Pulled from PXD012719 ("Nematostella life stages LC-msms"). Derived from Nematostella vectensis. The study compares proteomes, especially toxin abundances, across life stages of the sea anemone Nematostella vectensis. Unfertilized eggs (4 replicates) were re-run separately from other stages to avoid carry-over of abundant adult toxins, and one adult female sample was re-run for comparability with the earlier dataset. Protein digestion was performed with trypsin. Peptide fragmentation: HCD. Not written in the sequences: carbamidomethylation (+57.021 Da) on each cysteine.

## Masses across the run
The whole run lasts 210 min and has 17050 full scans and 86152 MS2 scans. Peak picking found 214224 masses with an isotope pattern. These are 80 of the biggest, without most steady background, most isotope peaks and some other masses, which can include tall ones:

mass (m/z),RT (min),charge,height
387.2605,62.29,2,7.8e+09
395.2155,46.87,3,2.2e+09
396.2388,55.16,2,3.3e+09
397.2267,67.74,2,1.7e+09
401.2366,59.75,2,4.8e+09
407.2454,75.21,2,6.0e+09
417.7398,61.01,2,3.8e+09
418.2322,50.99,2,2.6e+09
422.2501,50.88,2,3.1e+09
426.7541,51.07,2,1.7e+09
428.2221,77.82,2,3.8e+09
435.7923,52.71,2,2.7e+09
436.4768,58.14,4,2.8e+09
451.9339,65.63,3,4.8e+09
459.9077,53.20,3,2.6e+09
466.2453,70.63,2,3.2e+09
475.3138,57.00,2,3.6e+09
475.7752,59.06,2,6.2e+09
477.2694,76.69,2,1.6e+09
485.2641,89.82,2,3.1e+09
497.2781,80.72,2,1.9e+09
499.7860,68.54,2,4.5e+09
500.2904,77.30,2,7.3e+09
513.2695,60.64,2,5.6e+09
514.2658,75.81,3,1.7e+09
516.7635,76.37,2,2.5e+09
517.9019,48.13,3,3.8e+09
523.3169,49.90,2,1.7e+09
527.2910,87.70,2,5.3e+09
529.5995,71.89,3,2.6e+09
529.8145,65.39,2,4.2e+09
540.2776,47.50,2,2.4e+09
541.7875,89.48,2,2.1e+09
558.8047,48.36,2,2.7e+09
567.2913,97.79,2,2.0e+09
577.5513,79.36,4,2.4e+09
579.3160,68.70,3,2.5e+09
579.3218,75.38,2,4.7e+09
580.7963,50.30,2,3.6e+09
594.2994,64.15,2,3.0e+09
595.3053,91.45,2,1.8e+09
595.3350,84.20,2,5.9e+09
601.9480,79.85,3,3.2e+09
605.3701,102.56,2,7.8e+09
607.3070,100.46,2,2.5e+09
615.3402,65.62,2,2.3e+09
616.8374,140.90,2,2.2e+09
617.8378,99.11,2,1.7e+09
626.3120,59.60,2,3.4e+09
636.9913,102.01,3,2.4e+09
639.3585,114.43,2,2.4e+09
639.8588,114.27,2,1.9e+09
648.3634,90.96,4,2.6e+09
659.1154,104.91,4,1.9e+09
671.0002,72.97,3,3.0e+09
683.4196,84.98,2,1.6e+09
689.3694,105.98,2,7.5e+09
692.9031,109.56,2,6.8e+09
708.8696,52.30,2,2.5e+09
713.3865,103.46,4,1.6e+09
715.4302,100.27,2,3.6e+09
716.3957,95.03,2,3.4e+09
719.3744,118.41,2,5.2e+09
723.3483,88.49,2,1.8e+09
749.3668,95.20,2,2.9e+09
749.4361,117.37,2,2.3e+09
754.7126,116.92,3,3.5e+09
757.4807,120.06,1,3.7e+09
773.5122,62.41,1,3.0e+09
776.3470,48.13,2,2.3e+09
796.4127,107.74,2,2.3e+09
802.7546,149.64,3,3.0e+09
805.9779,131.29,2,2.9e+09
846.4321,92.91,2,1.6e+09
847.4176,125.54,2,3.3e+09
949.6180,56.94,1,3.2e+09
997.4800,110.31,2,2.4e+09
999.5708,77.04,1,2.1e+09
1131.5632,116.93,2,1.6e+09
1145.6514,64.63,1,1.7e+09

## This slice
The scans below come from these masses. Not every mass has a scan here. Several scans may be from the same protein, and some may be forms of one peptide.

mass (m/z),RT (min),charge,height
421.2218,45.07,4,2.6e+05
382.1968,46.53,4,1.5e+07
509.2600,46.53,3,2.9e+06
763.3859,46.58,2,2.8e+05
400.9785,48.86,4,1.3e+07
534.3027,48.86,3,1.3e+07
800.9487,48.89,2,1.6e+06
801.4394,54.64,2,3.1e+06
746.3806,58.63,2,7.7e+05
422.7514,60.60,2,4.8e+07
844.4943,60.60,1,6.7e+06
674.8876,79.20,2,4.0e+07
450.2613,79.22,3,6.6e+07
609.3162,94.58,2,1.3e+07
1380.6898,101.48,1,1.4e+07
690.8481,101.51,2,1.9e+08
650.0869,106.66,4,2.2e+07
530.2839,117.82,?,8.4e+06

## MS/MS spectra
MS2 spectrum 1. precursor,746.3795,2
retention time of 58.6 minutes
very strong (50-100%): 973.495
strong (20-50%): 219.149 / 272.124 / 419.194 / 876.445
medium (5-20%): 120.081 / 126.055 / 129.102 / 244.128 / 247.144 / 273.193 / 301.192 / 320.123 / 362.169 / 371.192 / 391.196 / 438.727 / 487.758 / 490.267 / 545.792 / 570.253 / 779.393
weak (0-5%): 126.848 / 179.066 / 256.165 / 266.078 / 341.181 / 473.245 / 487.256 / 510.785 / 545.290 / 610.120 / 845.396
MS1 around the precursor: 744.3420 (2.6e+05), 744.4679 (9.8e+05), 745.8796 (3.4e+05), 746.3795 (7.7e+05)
Proposed peptides:
1. VFDGVPPPYDKEK with an M+1 precursor (99%)
Annotation: 120.081 (imm(F)), 129.102 (y1-H2O), 219.149 (a2), 244.128 (internal DK), 247.144 (b2), 272.124 (internal DGV), 320.123 (internal FDG), 362.169 (b3), 391.196 (a4), 419.194 (b4), 438.727 (y7 2+), 487.256 (y8 2+), 487.758 (y8 2+ 13C), 570.253 (internal PPPYD), 779.393 (y6), 876.445 (y7), 973.495 (y8)

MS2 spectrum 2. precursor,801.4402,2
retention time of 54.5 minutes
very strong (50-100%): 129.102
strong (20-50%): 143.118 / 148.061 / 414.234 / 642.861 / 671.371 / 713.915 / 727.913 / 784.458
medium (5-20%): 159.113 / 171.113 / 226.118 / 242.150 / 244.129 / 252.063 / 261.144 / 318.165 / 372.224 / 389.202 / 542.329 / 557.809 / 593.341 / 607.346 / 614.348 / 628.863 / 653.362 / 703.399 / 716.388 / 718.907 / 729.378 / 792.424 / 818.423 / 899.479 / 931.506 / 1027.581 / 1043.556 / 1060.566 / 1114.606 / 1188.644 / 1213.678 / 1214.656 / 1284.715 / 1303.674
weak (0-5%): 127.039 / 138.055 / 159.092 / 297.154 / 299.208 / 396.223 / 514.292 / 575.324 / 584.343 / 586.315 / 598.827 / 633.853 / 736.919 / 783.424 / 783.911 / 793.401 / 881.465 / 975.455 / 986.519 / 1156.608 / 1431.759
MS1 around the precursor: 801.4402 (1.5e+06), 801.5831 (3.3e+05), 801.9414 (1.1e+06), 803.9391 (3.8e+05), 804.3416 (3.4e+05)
Proposed peptides:
1. LKQTAELN(+0.98)KADELK (55%)
Annotation: 129.102 (y1-H2O), 514.292 (b9 2+), 542.329 (b5), 653.362 (b6-H2O), 671.371 (b6), 703.399 (y6), 784.458 (b7), 792.424 (precursor-H2O 2+), 818.423 (y7), 881.465 (b8-H2O), 899.479 (b8), 931.506 (y8), 1027.581 (b9)

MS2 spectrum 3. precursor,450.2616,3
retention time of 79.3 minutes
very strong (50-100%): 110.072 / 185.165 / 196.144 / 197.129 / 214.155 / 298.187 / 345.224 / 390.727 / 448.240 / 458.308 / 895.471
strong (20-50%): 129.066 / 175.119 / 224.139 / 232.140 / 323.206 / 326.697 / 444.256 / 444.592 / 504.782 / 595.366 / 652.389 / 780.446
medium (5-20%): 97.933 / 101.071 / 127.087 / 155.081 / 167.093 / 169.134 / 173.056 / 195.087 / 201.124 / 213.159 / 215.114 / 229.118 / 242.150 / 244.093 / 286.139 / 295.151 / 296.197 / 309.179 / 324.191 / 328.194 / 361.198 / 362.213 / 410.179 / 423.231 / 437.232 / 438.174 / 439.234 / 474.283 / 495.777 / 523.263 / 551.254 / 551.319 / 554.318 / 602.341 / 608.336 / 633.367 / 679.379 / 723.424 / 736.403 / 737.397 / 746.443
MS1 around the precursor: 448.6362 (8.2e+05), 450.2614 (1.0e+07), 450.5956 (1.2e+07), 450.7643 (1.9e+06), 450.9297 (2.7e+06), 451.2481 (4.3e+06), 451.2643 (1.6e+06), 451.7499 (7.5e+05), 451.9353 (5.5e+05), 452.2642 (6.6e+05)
Proposed peptides:
1. QIVIDGAGHLLGR (99%)
Annotation: 101.071 (a1), 110.072 (imm(H)), 129.066 (internal GA), 167.093 (internal GH-CO), 173.056 (internal DG), 175.119 (y1), 185.165 (internal IV-CO), 195.087 (internal GH), 201.124 (internal ID-CO), 213.159 (internal IV), 214.155 (a2), 215.114 (y2-NH3), 224.139 (b2-H2O), 229.118 (internal ID), 232.140 (y2), 242.150 (b2), 244.093 (internal DGA), 286.139 (internal IDG), 298.187 (y5 2+), 323.206 (b3-H2O), 324.191 (b3-NH3), 326.697 (y6 2+), 328.194 (y3-NH3), 345.224 (y3), 362.213 (y7 2+), 390.727 (y8 2+), 437.232 (b9-H2O 2+), 439.234 (y9-H2O 2+), 444.256 (precursor-H2O 3+), 444.592 (precursor-H2O 3+ 13C), 448.240 (y9 2+), 458.308 (y4), 495.777 (y10-H2O 2+), 504.782 (y10 2+), 551.319 (b5-H2O), 554.318 (y11 2+), 595.366 (y5), 602.341 (y12-NH3 2+), 608.336 (b6-H2O), 652.389 (y6), 679.379 (b7-H2O), 723.424 (y7), 736.403 (b8-H2O), 780.446 (y8), 895.471 (y9)

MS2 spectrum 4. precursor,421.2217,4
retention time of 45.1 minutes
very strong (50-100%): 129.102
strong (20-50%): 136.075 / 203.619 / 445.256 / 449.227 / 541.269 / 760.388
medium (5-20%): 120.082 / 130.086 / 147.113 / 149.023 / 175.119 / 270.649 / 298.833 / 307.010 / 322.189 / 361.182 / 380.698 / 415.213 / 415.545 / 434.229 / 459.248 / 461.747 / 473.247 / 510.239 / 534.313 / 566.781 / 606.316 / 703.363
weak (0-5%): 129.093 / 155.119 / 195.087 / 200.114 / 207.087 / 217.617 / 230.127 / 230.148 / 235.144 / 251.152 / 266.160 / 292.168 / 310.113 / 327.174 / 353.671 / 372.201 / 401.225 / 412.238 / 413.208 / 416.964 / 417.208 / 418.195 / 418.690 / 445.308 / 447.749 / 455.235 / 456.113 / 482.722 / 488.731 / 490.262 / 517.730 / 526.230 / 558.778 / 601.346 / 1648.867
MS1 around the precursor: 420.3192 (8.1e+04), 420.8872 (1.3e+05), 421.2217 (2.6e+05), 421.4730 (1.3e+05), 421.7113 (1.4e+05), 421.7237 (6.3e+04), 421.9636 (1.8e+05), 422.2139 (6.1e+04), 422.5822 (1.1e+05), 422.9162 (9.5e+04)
Proposed peptides:
1. RTNTKPSHGPFHFR (99%)
Annotation: 120.082 (imm(F)), 175.119 (y1), 230.127 (y3 2+), 292.168 (b5-H2O 2+), 322.189 (y2), 327.174 (b9 3+), 361.182 (y9 3+), 372.201 (b3), 380.698 (y6 2+), 416.964 (precursor-NH3 4+), 445.256 (a4), 449.227 (y7 2+), 455.235 (b4-H2O), 459.248 (y3), 461.747 (b8 2+), 473.247 (b4), 490.262 (b9 2+), 541.269 (y9 2+), 601.346 (b5), 606.316 (y4), 703.363 (y5), 760.388 (y6)

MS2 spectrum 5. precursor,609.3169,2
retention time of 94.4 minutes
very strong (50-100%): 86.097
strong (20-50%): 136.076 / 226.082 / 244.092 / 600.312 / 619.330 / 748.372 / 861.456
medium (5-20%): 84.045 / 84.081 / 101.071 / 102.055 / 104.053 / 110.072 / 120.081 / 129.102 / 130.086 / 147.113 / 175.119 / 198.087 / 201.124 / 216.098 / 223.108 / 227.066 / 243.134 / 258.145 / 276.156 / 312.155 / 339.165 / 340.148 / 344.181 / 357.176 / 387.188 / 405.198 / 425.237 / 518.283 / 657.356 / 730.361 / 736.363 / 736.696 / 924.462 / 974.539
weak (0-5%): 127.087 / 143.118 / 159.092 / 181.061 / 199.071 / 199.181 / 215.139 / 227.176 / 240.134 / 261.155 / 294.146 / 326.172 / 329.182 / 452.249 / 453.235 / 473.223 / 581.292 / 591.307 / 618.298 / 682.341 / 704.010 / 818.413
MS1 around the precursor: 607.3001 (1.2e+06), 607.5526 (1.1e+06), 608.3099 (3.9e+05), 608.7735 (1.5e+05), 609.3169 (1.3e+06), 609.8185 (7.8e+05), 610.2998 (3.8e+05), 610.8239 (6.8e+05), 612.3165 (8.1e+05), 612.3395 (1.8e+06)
Proposed peptides:
1. QDILETLEEK (99%)
Annotation: 84.045 (imm(E-H2O)), 84.081 (imm(K-NH3)), 86.097 (imm(L/I)), 101.071 (a1), 102.055 (imm(E)), 129.102 (y1-H2O), 130.086 (y1-NH3), 147.113 (y1), 199.181 (internal IL-CO), 215.139 (internal TL), 216.098 (a2), 226.082 (b2-H2O), 227.066 (b2-NH3), 227.176 (internal IL), 243.134 (internal LE), 244.092 (b2), 258.145 (y2-H2O), 276.156 (y2), 326.172 (internal LET-H2O), 329.182 (a3), 339.165 (b3-H2O), 340.148 (b3-NH3), 344.181 (internal LET), 357.176 (b3), 387.188 (y3-H2O), 405.198 (y3), 452.249 (b4-H2O), 453.235 (b4-NH3), 473.223 (internal ETLE), 518.283 (y4), 581.292 (b5-H2O), 600.312 (precursor-H2O 2+), 619.330 (y5), 682.341 (b6-H2O), 730.361 (y6-H2O), 748.372 (y6), 861.456 (y7), 924.462 (b8-H2O), 974.539 (y8)

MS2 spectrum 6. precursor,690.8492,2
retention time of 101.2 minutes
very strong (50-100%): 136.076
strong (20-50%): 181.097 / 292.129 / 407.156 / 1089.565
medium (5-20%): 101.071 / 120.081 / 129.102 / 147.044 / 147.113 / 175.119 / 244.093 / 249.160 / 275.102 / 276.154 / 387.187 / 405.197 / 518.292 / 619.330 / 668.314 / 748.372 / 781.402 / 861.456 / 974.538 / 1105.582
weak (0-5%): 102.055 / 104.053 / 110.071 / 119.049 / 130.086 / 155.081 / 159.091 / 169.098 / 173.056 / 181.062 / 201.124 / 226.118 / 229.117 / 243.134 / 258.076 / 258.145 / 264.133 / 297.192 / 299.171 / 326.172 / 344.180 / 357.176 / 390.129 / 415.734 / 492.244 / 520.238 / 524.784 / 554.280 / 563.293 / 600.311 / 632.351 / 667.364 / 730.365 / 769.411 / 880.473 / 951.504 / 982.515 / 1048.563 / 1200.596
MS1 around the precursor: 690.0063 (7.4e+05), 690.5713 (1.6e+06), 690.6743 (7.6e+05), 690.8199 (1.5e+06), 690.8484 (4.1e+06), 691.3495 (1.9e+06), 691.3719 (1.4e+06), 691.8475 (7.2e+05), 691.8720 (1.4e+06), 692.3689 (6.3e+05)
Against scan 5, the neutral mass is about 163.06 Da heavier. Recurring here: scan 5's y1, y2, y3, y5, y6, y7 and y8. Shifted by that mass: that scan's b2 to 407.156 (b3 here), b3 to 520.238 (b4 here).
Proposed peptides:
1. YQDILETLEEK (99%)
Annotation: 101.071 (imm(Q)), 102.055 (imm(E)), 129.102 (y1-H2O), 130.086 (y1-NH3), 136.076 (imm(Y)), 147.113 (y1), 201.124 (internal DI-CO), 229.117 (internal DI), 243.134 (internal LE), 244.093 (internal QD), 258.145 (y2-H2O), 264.133 (a2), 275.102 (b2-NH3), 276.154 (y2), 292.129 (b2), 326.172 (internal LET-H2O), 344.180 (internal LET), 357.176 (internal QDI), 387.187 (y3-H2O), 390.129 (b3-NH3), 405.197 (y3), 407.156 (b3), 492.244 (a4), 520.238 (b4), 600.311 (y10-H2O 2+), 619.330 (y5), 730.365 (y6-H2O), 748.372 (y6), 861.456 (y7), 974.538 (y8), 1089.565 (y9), 1200.596 (y10-NH3)

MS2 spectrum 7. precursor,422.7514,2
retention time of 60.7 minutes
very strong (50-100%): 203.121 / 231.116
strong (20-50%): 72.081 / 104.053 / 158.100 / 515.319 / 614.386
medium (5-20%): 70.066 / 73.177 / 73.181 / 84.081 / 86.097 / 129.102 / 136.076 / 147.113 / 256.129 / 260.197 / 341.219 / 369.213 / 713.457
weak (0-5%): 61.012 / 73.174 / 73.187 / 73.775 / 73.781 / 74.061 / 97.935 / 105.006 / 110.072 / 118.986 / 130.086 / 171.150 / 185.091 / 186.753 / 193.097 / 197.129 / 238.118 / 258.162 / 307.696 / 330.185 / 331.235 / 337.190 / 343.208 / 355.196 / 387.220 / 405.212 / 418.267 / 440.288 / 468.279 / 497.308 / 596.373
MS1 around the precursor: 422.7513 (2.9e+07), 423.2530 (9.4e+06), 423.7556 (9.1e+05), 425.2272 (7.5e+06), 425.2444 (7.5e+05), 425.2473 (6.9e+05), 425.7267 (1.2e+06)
Proposed peptides:
1. MVVPSALK (99%)
Annotation: 70.066 (imm(P)), 72.081 (imm(V)), 84.081 (imm(K-NH3)), 86.097 (imm(L/I)), 104.053 (imm(M)), 129.102 (y1-H2O), 130.086 (y1-NH3), 147.113 (y1), 185.091 (internal PS), 197.129 (internal VP), 203.121 (a2), 231.116 (b2), 238.118 (internal PSA-H2O), 256.129 (internal PSA), 258.162 (y5 2+), 260.197 (y2), 307.696 (y6 2+), 330.185 (b3), 331.235 (y3), 355.196 (internal VPSA), 369.213 (internal PSAL), 418.267 (y4), 497.308 (y5-H2O), 515.319 (y5), 596.373 (y6-H2O), 614.386 (y6), 713.457 (y7)

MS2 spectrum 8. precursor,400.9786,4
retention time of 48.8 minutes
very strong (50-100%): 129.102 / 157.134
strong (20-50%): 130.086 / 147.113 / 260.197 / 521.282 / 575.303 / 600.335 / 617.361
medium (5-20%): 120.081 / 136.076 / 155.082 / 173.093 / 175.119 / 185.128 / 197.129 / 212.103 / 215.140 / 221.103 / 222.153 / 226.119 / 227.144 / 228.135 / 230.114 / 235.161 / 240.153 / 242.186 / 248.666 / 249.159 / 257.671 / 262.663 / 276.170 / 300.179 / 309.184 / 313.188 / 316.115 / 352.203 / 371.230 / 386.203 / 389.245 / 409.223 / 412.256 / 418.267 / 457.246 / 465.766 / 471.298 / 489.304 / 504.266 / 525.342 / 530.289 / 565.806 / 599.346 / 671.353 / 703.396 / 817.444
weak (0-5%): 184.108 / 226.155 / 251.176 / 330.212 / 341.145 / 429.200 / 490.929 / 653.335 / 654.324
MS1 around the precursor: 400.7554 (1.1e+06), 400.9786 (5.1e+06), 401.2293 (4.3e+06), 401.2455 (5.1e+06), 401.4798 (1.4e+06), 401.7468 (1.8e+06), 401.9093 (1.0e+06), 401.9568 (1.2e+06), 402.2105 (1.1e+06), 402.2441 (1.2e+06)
Proposed peptides:
1. LKQTAELNKADELK (99%)
Annotation: 129.102 (y1-H2O), 130.086 (y1-NH3), 147.113 (y1), 227.144 (b4-H2O 2+), 242.186 (b2), 260.197 (y2), 262.663 (b5-H2O 2+), 316.115 (internal ADE), 352.203 (y6 2+), 371.230 (y3-H2O), 409.223 (y7 2+), 429.200 (internal ADEL), 465.766 (y8 2+), 504.266 (y4), 521.282 (y9-H2O 2+), 530.289 (y9 2+), 565.806 (y10 2+), 575.303 (y5), 671.353 (b12 2+), 703.396 (y6), 817.444 (y7)

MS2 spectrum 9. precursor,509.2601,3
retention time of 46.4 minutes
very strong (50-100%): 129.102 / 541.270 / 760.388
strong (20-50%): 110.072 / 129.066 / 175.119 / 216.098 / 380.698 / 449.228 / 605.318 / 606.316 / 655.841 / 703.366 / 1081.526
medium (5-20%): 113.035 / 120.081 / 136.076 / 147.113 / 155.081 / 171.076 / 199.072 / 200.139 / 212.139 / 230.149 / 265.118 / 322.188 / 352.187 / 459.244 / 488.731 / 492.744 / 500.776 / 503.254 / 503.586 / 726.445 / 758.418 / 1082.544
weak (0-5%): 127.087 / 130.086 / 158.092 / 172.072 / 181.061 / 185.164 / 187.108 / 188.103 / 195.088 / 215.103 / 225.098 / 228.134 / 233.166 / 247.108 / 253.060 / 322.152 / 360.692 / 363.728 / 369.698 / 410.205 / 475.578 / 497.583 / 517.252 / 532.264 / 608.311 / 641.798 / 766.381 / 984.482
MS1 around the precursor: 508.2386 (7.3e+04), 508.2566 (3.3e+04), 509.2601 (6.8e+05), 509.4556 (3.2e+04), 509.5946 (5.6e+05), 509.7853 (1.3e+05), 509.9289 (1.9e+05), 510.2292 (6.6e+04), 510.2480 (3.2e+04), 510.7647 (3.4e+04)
Against scan 4, the neutral mass is about 156.10 Da lighter. Shared peaks include scan 4's y2, y3, y4, y5, y6, y6 2+, y7 2+ and y9 2+. Shifted by that mass: that scan's b3 to 216.098 (b2 here).
Proposed peptides:
1. TNTKPSHGPFHFR (99%)
Annotation: 110.072 (imm(H)), 120.081 (imm(F)), 127.087 (internal GP-CO), 155.081 (internal GP), 158.092 (y1-NH3), 175.119 (y1), 188.103 (a2), 195.088 (internal HG), 199.072 (b2-NH3), 212.139 (internal TK-H2O), 216.098 (b2), 225.098 (internal SH), 230.149 (internal TK), 322.152 (internal PSH), 322.188 (y2), 352.187 (y5 2+), 380.698 (y6 2+), 449.228 (y7 2+), 459.244 (y3), 475.578 (y12 3+), 492.744 (y8 2+), 503.254 (precursor-H2O 3+), 503.586 (precursor-NH3 3+), 532.264 (y9-H2O 2+), 541.270 (y9 2+), 605.318 (y10 2+), 606.316 (y4), 655.841 (y11 2+), 703.366 (y5), 760.388 (y6), 766.381 (b7), 984.482 (y8), 1081.526 (y9)

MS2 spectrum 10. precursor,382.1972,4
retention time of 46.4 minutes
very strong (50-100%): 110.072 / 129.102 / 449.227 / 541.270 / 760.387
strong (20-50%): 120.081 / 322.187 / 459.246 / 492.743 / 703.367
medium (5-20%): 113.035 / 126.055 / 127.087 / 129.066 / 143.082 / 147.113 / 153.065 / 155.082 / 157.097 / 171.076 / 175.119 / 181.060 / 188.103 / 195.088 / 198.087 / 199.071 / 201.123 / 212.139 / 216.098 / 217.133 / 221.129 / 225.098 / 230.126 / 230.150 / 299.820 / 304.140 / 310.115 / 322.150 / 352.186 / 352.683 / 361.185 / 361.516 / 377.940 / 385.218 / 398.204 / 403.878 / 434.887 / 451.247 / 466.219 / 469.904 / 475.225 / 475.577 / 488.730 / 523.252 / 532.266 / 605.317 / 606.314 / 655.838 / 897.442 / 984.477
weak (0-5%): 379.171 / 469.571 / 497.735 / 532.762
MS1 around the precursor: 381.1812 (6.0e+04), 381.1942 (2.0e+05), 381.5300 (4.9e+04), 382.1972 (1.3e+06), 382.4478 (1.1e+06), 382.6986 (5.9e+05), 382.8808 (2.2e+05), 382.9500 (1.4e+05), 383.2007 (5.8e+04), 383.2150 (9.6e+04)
Same neutral mass as scan 9, in a different charge state and at about the same time. The peaks in common include that scan's y6, y7 2+, y8, y8 2+, y9 2+, y10 2+, y11 2+ and y12 3+.
Proposed peptides:
1. TNTKPSHGPFHFR (99%)
Annotation: 110.072 (imm(H)), 120.081 (imm(F)), 127.087 (internal GP-CO), 155.082 (internal GP), 175.119 (y1), 188.103 (a2), 195.088 (internal HG), 198.087 (b2-H2O), 199.071 (b2-NH3), 212.139 (internal TK-H2O), 216.098 (b2), 225.098 (internal SH), 230.126 (y3 2+), 230.150 (internal TK), 299.820 (y7 3+), 304.140 (internal PSH-H2O), 322.150 (internal PSH), 322.187 (y2), 352.186 (y5 2+), 361.185 (y9 3+), 361.516 (y9 3+ 13C), 377.940 (precursor-NH3 4+), 379.171 (internal PSHG), 403.878 (y10 3+), 449.227 (y7 2+), 459.246 (y3), 475.577 (y12 3+), 492.743 (y8 2+), 532.266 (y9-H2O 2+), 532.762 (y9-NH3 2+), 541.270 (y9 2+), 605.317 (y10 2+), 606.314 (y4), 655.838 (y11 2+), 703.367 (y5), 760.387 (y6), 897.442 (y7), 984.477 (y8)

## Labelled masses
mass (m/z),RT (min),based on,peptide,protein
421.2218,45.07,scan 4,RTNTKPSHGPFHFR,Large ribosomal subunit protein uL13 (A7SBZ8)
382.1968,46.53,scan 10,TNTKPSHGPFHFR,Large ribosomal subunit protein uL13 (A7SBZ8)
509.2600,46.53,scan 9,TNTKPSHGPFHFR,Large ribosomal subunit protein uL13 (A7SBZ8)
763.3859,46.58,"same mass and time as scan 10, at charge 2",TNTKPSHGPFHFR,Large ribosomal subunit protein uL13 (A7SBZ8)
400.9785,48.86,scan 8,LKQTAELNKADELK,Large ribosomal subunit protein uL13 (A7SBZ8)
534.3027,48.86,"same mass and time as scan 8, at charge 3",LKQTAELNKADELK,Large ribosomal subunit protein uL13 (A7SBZ8)
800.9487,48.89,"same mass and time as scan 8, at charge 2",LKQTAELNKADELK,Large ribosomal subunit protein uL13 (A7SBZ8)
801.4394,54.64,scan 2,LKQTAELN(+0.98)KADELK (uncertain),"Large ribosomal subunit protein uL13 (A7SBZ8), if the peptide is right"
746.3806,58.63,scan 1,VFDGVPPPYDKEK with an M+1 precursor,Large ribosomal subunit protein uL13 (A7SBZ8)
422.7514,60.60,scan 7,MVVPSALK,Large ribosomal subunit protein uL13 (A7SBZ8)
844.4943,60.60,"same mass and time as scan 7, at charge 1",MVVPSALK,Large ribosomal subunit protein uL13 (A7SBZ8)
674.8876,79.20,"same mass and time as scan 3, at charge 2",QIVIDGAGHLLGR,Large ribosomal subunit protein uL13 (A7SBZ8)
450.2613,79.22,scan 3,QIVIDGAGHLLGR,Large ribosomal subunit protein uL13 (A7SBZ8)
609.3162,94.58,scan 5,QDILETLEEK,Large ribosomal subunit protein uL13 (A7SBZ8)
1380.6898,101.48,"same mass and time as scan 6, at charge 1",YQDILETLEEK,Large ribosomal subunit protein uL13 (A7SBZ8)
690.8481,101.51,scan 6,YQDILETLEEK,Large ribosomal subunit protein uL13 (A7SBZ8)
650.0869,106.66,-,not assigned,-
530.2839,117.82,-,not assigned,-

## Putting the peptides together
- Scans 1, 3, 4, 5, 6, 7, 8, 9 and 10: 8 peptides of Large ribosomal subunit protein uL13 (NEMVEDRAFT_v1g188032, A7SBZ8). These scans cover residues 6-18, 61-74, 104-116, 118-125, 149-159 and 177-190 of its 201 residues. Scan 2 may belong here too.